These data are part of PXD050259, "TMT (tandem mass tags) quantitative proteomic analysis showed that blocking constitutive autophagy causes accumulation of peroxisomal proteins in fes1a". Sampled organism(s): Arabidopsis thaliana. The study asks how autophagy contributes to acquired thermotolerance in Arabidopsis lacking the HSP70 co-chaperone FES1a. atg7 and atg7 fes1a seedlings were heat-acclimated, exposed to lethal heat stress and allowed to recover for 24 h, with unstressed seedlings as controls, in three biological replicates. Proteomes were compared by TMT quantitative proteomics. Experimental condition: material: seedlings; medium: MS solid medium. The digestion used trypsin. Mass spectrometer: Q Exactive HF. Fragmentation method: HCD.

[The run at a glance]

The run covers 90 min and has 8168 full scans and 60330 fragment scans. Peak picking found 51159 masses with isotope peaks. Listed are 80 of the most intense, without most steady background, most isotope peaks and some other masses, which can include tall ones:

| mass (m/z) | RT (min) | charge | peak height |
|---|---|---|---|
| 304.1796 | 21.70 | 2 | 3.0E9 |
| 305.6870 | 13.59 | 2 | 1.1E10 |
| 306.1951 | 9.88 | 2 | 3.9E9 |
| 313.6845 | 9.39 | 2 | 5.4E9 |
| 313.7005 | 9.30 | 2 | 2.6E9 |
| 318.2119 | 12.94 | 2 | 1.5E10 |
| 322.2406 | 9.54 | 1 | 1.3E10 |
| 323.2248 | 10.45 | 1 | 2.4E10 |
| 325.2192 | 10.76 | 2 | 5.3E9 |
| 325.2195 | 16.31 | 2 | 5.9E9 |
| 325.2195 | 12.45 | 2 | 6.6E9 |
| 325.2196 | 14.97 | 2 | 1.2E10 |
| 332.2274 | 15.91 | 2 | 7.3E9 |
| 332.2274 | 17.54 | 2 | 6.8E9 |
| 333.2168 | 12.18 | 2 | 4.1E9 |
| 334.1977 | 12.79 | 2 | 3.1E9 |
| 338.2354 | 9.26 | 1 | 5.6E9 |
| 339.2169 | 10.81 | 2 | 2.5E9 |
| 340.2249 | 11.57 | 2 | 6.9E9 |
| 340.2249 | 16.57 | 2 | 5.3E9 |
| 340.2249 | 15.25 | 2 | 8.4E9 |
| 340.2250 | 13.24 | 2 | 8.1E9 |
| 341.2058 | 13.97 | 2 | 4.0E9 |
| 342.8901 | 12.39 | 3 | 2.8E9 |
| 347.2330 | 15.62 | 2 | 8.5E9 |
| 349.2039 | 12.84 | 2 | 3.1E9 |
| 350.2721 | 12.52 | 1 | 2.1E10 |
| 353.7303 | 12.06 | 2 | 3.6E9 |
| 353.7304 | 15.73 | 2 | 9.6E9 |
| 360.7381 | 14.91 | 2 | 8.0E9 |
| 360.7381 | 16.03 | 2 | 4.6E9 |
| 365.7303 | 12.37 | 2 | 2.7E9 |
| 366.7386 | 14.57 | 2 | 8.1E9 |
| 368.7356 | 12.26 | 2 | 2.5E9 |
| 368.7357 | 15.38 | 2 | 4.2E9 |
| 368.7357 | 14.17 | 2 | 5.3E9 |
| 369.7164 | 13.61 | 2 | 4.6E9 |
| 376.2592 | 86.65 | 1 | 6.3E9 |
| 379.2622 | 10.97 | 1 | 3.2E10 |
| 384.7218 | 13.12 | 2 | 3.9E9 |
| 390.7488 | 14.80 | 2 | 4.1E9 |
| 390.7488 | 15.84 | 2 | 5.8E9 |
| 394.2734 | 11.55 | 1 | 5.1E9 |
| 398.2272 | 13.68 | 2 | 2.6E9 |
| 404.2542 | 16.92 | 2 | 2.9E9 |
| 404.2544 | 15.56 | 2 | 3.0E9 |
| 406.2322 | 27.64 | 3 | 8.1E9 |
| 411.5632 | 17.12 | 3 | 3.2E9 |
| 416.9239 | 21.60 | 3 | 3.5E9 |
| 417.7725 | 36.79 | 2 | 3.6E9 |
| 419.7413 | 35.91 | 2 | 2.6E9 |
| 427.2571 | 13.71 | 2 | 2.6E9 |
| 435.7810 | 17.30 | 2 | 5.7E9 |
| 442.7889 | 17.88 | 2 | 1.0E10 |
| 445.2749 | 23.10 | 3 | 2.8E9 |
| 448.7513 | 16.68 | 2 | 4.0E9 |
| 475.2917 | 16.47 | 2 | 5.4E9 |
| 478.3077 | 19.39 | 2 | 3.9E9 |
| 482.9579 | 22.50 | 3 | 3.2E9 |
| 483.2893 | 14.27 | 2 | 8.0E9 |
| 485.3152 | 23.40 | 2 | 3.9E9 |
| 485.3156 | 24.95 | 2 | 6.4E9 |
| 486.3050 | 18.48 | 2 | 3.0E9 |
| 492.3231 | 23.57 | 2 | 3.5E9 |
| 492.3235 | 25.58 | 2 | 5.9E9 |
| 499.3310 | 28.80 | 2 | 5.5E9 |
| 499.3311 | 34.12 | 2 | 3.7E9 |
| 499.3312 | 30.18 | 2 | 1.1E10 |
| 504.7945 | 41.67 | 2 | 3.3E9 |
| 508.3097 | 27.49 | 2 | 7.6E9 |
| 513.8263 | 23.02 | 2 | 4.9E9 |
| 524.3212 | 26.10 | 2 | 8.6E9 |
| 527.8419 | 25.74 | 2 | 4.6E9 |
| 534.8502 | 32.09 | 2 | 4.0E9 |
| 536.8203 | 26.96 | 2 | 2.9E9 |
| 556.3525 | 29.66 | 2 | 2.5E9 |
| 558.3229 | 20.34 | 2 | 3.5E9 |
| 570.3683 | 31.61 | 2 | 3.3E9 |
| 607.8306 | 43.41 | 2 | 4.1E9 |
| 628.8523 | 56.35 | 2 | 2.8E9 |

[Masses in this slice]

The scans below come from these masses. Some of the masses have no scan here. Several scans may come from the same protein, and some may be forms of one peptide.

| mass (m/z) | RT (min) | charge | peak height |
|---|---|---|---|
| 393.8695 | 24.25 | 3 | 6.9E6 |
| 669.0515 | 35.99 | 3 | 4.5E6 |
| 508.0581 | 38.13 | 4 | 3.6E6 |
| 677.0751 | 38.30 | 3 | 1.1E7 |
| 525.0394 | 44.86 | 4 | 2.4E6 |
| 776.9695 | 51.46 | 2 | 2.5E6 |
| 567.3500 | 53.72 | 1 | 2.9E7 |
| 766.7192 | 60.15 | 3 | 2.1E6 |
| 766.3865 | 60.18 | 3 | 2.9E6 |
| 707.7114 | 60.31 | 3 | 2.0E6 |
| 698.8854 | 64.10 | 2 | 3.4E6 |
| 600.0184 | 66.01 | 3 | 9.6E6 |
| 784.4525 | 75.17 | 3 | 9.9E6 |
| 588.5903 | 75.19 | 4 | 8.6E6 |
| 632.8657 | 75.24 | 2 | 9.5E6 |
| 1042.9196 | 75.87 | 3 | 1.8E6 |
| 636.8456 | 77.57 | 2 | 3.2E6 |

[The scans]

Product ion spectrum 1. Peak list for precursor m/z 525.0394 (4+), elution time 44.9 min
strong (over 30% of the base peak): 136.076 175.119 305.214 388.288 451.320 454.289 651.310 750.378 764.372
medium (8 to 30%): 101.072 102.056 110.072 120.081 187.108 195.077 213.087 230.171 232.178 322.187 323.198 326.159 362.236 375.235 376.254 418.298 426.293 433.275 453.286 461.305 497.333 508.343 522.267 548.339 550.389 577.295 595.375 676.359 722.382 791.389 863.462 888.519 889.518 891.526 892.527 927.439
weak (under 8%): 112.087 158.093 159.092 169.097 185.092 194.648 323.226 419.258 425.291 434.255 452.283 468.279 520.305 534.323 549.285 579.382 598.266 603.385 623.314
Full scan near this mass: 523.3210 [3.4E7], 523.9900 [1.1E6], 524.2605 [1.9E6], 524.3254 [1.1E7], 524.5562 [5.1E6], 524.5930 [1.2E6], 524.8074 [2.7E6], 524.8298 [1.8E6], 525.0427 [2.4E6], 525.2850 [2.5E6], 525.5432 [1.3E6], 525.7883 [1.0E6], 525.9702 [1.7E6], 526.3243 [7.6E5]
Putative peptide: none found

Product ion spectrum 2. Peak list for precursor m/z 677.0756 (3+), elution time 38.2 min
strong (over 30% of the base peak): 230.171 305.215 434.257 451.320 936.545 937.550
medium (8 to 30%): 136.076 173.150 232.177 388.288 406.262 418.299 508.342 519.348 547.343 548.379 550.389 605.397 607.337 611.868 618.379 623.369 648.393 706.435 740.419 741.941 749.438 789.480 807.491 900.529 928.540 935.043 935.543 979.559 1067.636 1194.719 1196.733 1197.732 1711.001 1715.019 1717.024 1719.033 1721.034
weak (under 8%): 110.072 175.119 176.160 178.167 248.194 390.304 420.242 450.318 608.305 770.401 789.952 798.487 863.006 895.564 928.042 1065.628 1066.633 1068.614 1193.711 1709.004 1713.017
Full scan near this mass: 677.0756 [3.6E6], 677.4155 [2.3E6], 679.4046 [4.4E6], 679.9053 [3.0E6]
Putative peptide: [TMTpro]-EIAK[TMTpro]GDEQVK[TMTpro] (prob. 99%)
Source protein: Glutamine-dependent NAD(+) synthetase (At1g55090, Q9C723)
Identified fragments:
y_1 451.320
y_2 550.389
y_4 807.491
y_8++ 741.941
y_9++ 798.487
b_1 434.257
b_2 547.343
b_3 618.379
b_6++ 611.868
b_8++ 740.419
b_9++ 789.952
y_4-H2O 789.480
a_1 406.262
a_2 519.348
intact tag 305.215

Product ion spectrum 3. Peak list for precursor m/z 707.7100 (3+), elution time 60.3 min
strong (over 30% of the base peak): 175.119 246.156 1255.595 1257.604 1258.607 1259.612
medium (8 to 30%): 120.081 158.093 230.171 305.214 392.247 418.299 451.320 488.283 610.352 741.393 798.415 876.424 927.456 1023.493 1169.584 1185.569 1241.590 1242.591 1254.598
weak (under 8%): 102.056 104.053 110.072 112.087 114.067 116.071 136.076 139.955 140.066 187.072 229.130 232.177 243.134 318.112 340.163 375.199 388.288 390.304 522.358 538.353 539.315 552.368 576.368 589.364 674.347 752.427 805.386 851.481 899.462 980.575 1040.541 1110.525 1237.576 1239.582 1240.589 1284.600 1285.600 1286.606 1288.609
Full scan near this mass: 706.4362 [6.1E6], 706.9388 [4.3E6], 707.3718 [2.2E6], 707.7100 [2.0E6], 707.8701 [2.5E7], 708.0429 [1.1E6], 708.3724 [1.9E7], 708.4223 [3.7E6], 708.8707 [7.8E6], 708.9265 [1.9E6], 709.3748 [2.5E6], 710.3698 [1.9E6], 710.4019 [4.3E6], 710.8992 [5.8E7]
Putative peptide: [TMTpro]-IGNYAN[Deamidated]GQFPTDSK[TMTpro] (prob. 40%) / something unlisted (prob. 60%)
Source protein: Glutamine-dependent NAD(+) synthetase (At1g55090, Q9C723), if the peptide is right
Identified fragments:
y_1 451.320
y_2 538.353
y_5 851.481
b_1 418.299
b_3 589.364
b_4 752.427
a_1 390.304
immonium F 120.081
immonium Y 136.076
intact tag 305.214

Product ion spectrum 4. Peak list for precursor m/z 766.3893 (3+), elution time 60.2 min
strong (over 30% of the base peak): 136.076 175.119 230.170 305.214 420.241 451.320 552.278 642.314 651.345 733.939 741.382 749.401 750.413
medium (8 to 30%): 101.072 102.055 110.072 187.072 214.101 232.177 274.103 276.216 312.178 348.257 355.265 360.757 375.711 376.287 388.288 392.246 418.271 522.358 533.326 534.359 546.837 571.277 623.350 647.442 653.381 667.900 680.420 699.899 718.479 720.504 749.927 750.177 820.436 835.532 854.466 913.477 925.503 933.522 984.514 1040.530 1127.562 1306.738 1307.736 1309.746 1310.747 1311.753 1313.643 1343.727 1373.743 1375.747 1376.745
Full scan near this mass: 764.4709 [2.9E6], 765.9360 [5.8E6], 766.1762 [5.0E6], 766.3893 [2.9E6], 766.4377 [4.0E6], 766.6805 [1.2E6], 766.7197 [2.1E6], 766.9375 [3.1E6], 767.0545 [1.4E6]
Putative peptide: [TMTpro]-SC[Carbamidomethyl]VVYAGESDAIVAQMHR (prob. 90%)
Source protein: Protein LURP-one-related 15 (At5g01750, Q9LZX1)
Identified fragments:
y_1 175.119
y_2 312.178
y_4 571.277
y_5 642.314
y_6 741.382
y_7 854.466
y_8 925.503
y_9 1040.530
y_10 1127.562
b_1 392.246
b_2 552.278
b_3 651.345
b_4 750.413
b_5 913.477
b_6 984.514
a_3 623.350
internal-GES 274.103
immonium Q 101.072
immonium E 102.055
immonium H 110.072
immonium Y 136.076
intact tag 305.214

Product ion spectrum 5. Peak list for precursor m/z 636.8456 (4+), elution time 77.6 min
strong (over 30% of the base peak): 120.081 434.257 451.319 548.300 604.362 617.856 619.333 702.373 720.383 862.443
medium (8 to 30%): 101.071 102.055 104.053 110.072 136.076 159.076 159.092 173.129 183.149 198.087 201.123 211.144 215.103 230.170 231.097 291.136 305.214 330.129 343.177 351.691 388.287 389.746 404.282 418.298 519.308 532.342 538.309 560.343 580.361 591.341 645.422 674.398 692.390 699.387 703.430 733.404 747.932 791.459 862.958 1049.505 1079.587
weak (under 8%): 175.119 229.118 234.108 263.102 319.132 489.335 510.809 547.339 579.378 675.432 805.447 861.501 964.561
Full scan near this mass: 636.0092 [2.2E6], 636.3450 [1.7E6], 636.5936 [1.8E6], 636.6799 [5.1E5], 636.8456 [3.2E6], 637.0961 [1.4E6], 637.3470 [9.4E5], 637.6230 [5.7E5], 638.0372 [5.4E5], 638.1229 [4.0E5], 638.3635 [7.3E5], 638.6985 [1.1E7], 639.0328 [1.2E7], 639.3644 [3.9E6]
Putative peptide: [TMTpro]-ENATVDDFIDVIEGNRK[TMTpro] with an M+1 precursor (prob. 99%)
Source protein: Developmentally-regulated G-protein 1 (DRG1, Q9LQK0)
Identified fragments:
y_1 451.319
y_4++ 389.746
y_6++ 510.809
y_7++ 560.343
y_8++ 617.856
y_9++ 674.398
y_10++ 747.932
y_11++ 805.447
y_12++ 862.958
b_1 434.257
b_2 548.300
b_3 619.333
b_4 720.383
b_7 1049.505
b_4-H2O 702.373
a_3 591.341
a_4 692.390
internal-TV-CO 173.129
internal-TV 201.123
internal-VD 215.103
internal-ID 229.118
internal-DF 263.102
internal-VDD 330.129
immonium E 102.055
immonium F 120.081
intact tag 305.214

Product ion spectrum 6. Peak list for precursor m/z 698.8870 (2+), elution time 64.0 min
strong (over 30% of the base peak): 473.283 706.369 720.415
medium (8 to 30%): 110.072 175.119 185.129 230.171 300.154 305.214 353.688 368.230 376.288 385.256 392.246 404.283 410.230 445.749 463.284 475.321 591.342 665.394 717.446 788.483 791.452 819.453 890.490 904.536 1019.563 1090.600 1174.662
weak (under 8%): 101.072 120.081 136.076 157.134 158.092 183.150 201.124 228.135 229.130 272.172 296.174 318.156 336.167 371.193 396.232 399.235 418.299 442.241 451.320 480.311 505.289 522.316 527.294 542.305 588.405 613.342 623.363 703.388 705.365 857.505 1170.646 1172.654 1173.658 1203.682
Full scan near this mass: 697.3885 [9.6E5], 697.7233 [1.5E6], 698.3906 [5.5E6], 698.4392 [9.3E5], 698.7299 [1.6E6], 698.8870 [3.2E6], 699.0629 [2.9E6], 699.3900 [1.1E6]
Putative peptide: unassigned
Seems to contain ions of: [TMTpro]-SAQDIALADLAPTHPIR (3+), giving y_1 175.119, y_3 385.256, b_2 463.284, y_4 522.316, b_3 591.342, y_5 623.363, b_4 706.369, y_6 720.415, y_7 791.452, b_5 819.453, b_6 890.490, y_8 904.536, y_9 1019.563, y_10 1090.600, y_11 1203.682

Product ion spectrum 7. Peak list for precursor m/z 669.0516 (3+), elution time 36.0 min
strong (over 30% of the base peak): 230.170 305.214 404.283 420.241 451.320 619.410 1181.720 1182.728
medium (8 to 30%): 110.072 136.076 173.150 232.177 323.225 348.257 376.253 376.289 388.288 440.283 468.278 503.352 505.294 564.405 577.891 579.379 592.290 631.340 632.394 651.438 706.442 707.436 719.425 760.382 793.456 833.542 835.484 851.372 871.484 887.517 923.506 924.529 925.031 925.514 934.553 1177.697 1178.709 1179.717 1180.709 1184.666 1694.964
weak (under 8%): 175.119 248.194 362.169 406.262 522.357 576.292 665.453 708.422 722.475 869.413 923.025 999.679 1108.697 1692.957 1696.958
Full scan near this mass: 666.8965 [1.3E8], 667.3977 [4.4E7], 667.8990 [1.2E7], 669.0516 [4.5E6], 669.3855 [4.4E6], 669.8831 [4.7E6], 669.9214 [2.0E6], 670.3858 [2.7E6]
Putative peptide: [TMTpro]-N[Deamidated]GDSGDK[TMTpro]ASLK[TMTpro] (prob. 99%)
Source protein: Trifunctional UDP-glucose 4,6-dehydratase/UDP-4-keto-6-deoxy-D-glucose 3,5-epimerase/UDP-4-keto-L-rhamnose-reductase RHM2 (RHM2, Q9LPG6)
Identified fragments:
y_1 451.320
y_2 564.405
y_3 651.438
y_4 722.475
y_5++ 577.891
y_8++ 707.436
y_10++ 793.456
b_1 420.241
b_3 592.290
b_6 851.372
intact tag 305.214

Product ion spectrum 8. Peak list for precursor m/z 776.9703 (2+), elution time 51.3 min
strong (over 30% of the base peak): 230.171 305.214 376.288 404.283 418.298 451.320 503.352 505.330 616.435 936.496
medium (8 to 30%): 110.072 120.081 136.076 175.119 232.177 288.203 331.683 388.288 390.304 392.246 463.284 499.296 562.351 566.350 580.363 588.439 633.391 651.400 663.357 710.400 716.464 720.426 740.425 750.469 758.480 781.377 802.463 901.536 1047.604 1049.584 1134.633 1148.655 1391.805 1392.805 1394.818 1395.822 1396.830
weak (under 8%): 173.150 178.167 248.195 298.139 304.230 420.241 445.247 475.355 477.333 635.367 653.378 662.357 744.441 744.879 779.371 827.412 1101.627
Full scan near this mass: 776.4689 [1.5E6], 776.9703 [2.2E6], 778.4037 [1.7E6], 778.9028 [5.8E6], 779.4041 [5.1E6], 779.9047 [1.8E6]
Putative peptide: [TMTpro]-LSPAEVAEK[TMTpro] with an M+1 precursor (prob. 99%)
Source protein: Glutamine-dependent NAD(+) synthetase (At1g55090, Q9C723)
Identified fragments:
y_1 451.320
y_2 580.363
y_3 651.400
y_4 750.469
y_7 1047.604
y_8 1134.633
b_1 418.298
b_2 505.330
b_5 802.463
b_6 901.536
y_2-H2O 562.351
y_3-H2O 633.391
a_1 390.304
a_2 477.333
internal-PAE 298.139
intact tag 305.214

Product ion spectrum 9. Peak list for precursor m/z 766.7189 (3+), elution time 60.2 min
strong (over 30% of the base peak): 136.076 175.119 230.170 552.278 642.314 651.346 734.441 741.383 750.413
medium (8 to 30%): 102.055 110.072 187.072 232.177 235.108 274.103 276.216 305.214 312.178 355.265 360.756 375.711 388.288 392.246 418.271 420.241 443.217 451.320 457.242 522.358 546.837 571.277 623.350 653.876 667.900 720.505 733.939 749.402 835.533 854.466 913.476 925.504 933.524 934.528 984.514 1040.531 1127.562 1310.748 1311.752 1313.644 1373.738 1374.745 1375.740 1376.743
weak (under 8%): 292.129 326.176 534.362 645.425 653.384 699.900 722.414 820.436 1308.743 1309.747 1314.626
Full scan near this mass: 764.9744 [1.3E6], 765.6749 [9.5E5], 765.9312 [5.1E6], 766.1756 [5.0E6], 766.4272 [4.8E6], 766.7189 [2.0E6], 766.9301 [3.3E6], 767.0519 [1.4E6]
Putative peptide: [TMTpro]-SC[Carbamidomethyl]VVYAGESDAIVAQMHR with an M+1 precursor (prob. 99%)
Source protein: Protein LURP-one-related 15 (At5g01750, Q9LZX1)
Identified fragments:
y_1 175.119
y_2 312.178
y_3 443.217
y_4 571.277
y_5 642.314
y_6 741.383
y_7 854.466
y_8 925.504
y_9 1040.531
y_10 1127.562
b_1 392.246
b_2 552.278
b_3 651.346
b_4 750.413
b_5 913.476
b_6 984.514
a_3 623.350
internal-GE 187.072
internal-YA 235.108
internal-GES 274.103
internal-YAG 292.129
immonium E 102.055
immonium H 110.072
immonium Y 136.076
intact tag 305.214

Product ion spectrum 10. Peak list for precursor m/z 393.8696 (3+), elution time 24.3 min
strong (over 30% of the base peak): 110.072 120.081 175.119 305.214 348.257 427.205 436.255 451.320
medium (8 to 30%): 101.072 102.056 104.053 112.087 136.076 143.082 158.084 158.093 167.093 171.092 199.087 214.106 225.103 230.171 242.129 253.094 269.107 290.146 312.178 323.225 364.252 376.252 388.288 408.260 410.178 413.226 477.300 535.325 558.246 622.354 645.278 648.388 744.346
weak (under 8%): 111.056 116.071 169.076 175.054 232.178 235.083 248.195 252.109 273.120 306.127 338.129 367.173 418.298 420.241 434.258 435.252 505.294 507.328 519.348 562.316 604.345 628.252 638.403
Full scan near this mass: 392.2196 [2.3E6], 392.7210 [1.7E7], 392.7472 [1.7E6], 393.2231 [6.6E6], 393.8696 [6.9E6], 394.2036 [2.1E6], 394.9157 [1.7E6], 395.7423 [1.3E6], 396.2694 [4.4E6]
Putative peptide: [TMTpro]-MVSMHDR (prob. 99%)
Source protein: Protein LURP-one-related 15 (At5g01750, Q9LZX1)
Identified fragments:
y_1 175.119
y_2 290.146
y_3 427.205
y_3++ 214.106
y_4 558.246
y_5 645.278
y_6 744.346
b_1 436.255
b_2 535.325
b_3 622.354
y_1-NH3 158.093
y_2-NH3 273.120
y_3-NH3 410.178
y_5-NH3 628.252
b_3-H2O 604.345
a_1 408.260
a_2 507.328
internal-HD 253.094
internal-MH 269.107
immonium M 104.053
immonium H 110.072
immonium R-NH3 112.087
intact tag 305.214

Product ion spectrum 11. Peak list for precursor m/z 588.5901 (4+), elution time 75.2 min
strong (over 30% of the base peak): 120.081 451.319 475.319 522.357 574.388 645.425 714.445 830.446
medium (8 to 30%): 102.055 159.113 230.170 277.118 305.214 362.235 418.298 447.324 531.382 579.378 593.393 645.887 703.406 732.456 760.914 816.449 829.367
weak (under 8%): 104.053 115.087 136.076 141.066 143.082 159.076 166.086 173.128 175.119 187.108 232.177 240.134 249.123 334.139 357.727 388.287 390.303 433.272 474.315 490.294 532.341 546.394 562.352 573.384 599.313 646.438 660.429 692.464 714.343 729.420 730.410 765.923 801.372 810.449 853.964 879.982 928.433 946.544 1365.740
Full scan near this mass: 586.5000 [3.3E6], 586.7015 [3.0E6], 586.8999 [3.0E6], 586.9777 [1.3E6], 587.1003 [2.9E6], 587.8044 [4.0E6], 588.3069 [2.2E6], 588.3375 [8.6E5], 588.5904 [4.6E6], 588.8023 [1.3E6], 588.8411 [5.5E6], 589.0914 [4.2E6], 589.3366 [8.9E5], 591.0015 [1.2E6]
Putative peptide: [TMTpro]-GLVASVDDLERAEVAAK[TMTpro] (prob. 99%)
Source protein: Plastid-lipid-associated protein 6, chloroplastic (PAP6, Q9LW57)
Identified fragments:
y_1 451.319
y_2 522.357
y_3 593.393
y_4 692.464
y_9++ 645.887
y_10++ 703.406
y_11++ 760.914
y_12++ 810.449
y_13++ 853.964
b_1 362.235
b_2 475.319
b_3 574.388
b_4 645.425
b_5 732.456
b_7 946.544
b_11++ 730.410
b_12++ 765.923
b_13++ 830.446
b_14++ 879.982
b_5-H2O 714.445
a_2 447.324
a_3 546.394
internal-AA-CO 115.087
internal-AS-H2O 141.066
internal-AA 143.082
internal-AS 159.076
internal-SV-CO 159.113
internal-SV 187.108
immonium E 102.055
intact tag 305.214

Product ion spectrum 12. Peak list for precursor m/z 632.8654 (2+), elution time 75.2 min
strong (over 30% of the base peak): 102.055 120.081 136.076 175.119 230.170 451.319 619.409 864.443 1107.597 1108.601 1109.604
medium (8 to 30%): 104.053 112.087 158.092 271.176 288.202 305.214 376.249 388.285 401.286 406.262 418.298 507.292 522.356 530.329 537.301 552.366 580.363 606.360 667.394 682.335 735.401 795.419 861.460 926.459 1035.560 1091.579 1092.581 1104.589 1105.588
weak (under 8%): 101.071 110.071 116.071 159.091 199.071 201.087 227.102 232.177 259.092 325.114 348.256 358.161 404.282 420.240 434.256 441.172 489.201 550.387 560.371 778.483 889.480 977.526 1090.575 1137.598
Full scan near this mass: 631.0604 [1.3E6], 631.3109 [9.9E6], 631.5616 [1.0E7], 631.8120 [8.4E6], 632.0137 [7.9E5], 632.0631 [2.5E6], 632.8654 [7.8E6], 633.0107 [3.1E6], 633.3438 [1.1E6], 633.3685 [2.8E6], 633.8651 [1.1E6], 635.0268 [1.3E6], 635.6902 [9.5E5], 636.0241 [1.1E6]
Putative peptide: [TMTpro]-AMVEELLR (prob. 99%)
Source protein: Trifunctional UDP-glucose 4,6-dehydratase/UDP-4-keto-6-deoxy-D-glucose 3,5-epimerase/UDP-4-keto-L-rhamnose-reductase RHM2 (RHM2, Q9LPG6) (or a close relative)
Identified fragments:
y_1 175.119
y_2 288.202
y_3 401.286
y_4 530.329
y_7 889.480
b_1 376.249
b_2 507.292
b_3 606.360
b_4 735.401
b_5 864.443
b_6 977.526
y_1-NH3 158.092
y_2-NH3 271.176
a_1 348.256
internal-VEE 358.161
internal-MVEE 489.201
immonium E 102.055
immonium M 104.053
immonium R-NH3 112.087
intact tag 305.214

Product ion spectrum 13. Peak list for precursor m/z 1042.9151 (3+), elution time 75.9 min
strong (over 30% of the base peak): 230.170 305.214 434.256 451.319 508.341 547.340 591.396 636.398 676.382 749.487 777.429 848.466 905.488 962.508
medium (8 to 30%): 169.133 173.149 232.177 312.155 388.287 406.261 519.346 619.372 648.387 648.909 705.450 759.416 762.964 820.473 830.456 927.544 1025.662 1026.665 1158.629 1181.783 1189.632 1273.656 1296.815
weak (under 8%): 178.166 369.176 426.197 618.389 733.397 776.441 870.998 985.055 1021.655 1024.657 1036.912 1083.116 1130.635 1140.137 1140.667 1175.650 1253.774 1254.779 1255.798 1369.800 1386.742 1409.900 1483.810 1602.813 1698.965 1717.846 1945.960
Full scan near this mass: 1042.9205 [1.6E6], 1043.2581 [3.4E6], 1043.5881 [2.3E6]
Putative peptide: [TMTpro]-ELETAGGPVDLTDDLDK[TMTpro]LQGK[TMTpro] (prob. 99%)
Source protein: Plastid-lipid-associated protein 6, chloroplastic (PAP6, Q9LW57)
Identified fragments:
y_1 451.319
y_2 508.341
y_3 636.398
y_4 749.487
y_5 1181.783
y_5++ 591.396
y_6 1296.815
y_6++ 648.909
y_7 1409.900
y_7++ 705.450
y_8++ 762.964
y_9++ 820.473
y_10++ 870.998
y_11++ 927.544
y_12++ 985.055
y_14++ 1083.116
y_16++ 1140.137
y_17++ 1175.650
b_1 434.256
b_2 547.340
b_3 676.382
b_4 777.429
b_5 848.466
b_6 905.488
b_7 962.508
b_9 1158.629
b_10 1273.656
b_11 1386.742
b_13 1602.813
b_14 1717.846
b_16 1945.960
b_17++ 1189.632
y_3-H2O 618.389
y_3-NH3 619.372
b_4-H2O 759.416
b_5-H2O 830.456
a_1 406.261
a_2 519.346
a_3 648.387
a_9 1130.635
p-H2O+++ 1036.912
internal-PVD 312.155
internal-GPVD 369.176
internal-DLDK[TMTpro] 776.441
intact tag 305.214

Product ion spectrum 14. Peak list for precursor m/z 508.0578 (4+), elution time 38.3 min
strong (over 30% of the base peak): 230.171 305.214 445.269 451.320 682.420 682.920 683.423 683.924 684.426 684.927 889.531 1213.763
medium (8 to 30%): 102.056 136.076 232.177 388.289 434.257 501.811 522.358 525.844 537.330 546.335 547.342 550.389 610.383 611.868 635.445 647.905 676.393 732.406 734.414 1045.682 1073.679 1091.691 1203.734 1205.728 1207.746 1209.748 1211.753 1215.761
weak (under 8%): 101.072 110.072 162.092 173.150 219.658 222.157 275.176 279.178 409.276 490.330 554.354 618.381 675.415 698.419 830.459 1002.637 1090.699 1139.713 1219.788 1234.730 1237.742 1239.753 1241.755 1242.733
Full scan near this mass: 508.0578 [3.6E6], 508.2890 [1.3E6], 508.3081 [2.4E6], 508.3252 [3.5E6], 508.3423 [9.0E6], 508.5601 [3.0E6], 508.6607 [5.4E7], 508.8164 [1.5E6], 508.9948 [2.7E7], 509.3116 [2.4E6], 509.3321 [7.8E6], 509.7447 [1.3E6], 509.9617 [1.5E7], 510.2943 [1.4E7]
Same neutral mass as scan 2, in a different charge state and at about the same time. Shared peaks include scan 2's b_1, b_2, b_3, b_6++, y_1 and y_2.
Putative peptide: [TMTpro]-EIAK[TMTpro]GDEQVK[TMTpro] (prob. 90%)
Source protein: Glutamine-dependent NAD(+) synthetase (At1g55090, Q9C723)
Identified fragments:
y_1 451.320
y_2 550.389
b_1 434.257
b_2 547.342
b_3 618.381
b_4++ 525.844
b_5++ 554.354
b_6++ 611.868
b_7++ 676.393
immonium Q 101.072
immonium E 102.056
intact tag 305.214

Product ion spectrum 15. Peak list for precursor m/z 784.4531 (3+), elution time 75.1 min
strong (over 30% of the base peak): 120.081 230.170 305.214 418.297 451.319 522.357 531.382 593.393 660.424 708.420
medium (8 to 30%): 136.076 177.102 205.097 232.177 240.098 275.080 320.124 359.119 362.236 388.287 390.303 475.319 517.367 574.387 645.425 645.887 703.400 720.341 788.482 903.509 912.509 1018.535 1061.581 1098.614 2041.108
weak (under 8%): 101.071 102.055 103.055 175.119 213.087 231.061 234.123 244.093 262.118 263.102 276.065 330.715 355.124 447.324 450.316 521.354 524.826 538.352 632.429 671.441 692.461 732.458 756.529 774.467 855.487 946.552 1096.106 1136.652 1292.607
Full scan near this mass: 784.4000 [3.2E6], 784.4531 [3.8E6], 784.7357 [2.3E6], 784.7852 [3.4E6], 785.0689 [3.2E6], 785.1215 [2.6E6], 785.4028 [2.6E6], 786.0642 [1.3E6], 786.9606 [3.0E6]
Same neutral mass as scan 11, in a different charge state and at about the same time. Shared peaks include scan 11's b_5, b_7, y_1, y_2, y_3, y_4, y_9++ and y_10++.
Putative peptide: [TMTpro]-GLVASVDDLERAEVAAK[TMTpro] (prob. 99%)
Source protein: Plastid-lipid-associated protein 6, chloroplastic (PAP6, Q9LW57)
Identified fragments:
y_1 451.319
y_2 522.357
y_3 593.393
y_4 692.461
y_7++ 524.826
y_9++ 645.887
y_10++ 703.400
b_1 362.236
b_2 475.319
b_3 574.387
b_4 645.425
b_5 732.458
b_7 946.552
b_8 1061.581
a_2 447.324
immonium E 102.055
intact tag 305.214

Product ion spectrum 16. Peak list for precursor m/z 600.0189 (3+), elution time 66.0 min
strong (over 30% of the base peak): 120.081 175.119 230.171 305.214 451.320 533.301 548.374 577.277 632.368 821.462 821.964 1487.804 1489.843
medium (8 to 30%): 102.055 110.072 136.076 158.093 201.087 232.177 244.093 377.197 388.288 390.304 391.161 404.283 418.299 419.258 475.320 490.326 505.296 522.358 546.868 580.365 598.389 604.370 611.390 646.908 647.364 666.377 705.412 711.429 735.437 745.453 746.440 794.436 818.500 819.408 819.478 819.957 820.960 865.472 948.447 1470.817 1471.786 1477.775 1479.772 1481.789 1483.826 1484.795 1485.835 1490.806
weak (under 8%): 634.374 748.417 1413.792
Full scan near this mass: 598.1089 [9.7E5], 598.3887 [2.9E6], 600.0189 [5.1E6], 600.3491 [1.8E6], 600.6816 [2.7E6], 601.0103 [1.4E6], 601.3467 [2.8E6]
Putative peptide: [TMTpro]-IK[TMTpro]EIEAEMAR (prob. 99%)
Source protein: Developmentally-regulated G-protein 1 (DRG1, Q9LQK0) (or a close relative)
Identified fragments:
y_1 175.119
y_3 377.197
y_5 577.277
y_7 819.408
y_8 948.447
b_1 418.299
b_3++ 490.326
b_4++ 546.868
b_5++ 611.390
b_6++ 646.908
b_7++ 711.429
y_1-NH3 158.093
a_1 390.304
immonium E 102.055
intact tag 305.214

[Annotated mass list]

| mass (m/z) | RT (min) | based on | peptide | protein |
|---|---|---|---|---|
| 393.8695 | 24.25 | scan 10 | [TMTpro]-MVSMHDR | At5g01750 |
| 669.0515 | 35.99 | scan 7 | [TMTpro]-N[Deamidated]GDSGDK[TMTpro]ASLK[TMTpro] | RHM2 |
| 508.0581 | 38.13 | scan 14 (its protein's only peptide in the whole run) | [TMTpro]-EIAK[TMTpro]GDEQVK[TMTpro] | At1g55090 (rests on one peptide) |
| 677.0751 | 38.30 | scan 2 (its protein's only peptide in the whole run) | [TMTpro]-EIAK[TMTpro]GDEQVK[TMTpro] | At1g55090 (rests on one peptide) |
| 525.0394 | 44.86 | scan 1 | not assigned | - |
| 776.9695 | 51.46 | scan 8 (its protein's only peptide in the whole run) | [TMTpro]-LSPAEVAEK[TMTpro] with an M+1 precursor | At1g55090 (rests on one peptide) |
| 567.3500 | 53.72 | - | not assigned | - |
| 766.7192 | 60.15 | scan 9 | [TMTpro]-SC[Carbamidomethyl]VVYAGESDAIVAQMHR with an M+1 precursor | At5g01750 |
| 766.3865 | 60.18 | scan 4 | [TMTpro]-SC[Carbamidomethyl]VVYAGESDAIVAQMHR | At5g01750 |
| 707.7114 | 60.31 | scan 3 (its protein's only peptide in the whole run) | [TMTpro]-IGNYAN[Deamidated]GQFPTDSK[TMTpro] (only a guess) | At1g55090, if the peptide is right (rests on one peptide) |
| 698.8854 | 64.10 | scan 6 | not assigned | - |
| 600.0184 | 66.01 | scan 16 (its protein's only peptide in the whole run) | [TMTpro]-IK[TMTpro]EIEAEMAR | DRG1 (or a close relative) (rests on one peptide) |
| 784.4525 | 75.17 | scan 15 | [TMTpro]-GLVASVDDLERAEVAAK[TMTpro] | PAP6 |
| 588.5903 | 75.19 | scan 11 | [TMTpro]-GLVASVDDLERAEVAAK[TMTpro] | PAP6 |
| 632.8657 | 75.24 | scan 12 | [TMTpro]-AMVEELLR | RHM2 (or a close relative) |
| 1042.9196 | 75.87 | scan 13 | [TMTpro]-ELETAGGPVDLTDDLDK[TMTpro]LQGK[TMTpro] | PAP6 |
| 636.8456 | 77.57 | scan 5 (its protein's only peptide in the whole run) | [TMTpro]-ENATVDDFIDVIEGNRK[TMTpro] with an M+1 precursor | DRG1 (rests on one peptide) |

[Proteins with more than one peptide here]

- Scans 2, 8 and 14: 2 peptides of Glutamine-dependent NAD(+) synthetase (At1g55090, Q9C723). These scans cover residues 378-387 and 626-634 of its 725 residues. Scan 3 may belong here too.
- Scans 4, 9 and 10: 2 peptides of Protein LURP-one-related 15 (At5g01750, Q9LZX1). These scans cover residues 95-101 and 156-173 of its 217 residues.
- Scans 5 and 16: 2 peptides of Developmentally-regulated G-protein 1 (DRG1, Q9LQK0). These scans cover residues 7-16 and 221-237 of its 399 residues. 1 of the peptides could also come from a close relative.
- Scans 7 and 12: 2 peptides of Trifunctional UDP-glucose 4,6-dehydratase/UDP-4-keto-6-deoxy-D-glucose 3,5-epimerase/UDP-4-keto-L-rhamnose-reductase RHM2 (RHM2, Q9LPG6). These scans cover residues 374-384 and 519-526 of its 667 residues. 1 of the peptides could also come from a close relative.
- Scans 11, 13 and 15: 2 peptides of Plastid-lipid-associated protein 6, chloroplastic (PAP6, Q9LW57). These scans cover residues 101-138 of its 284 residues.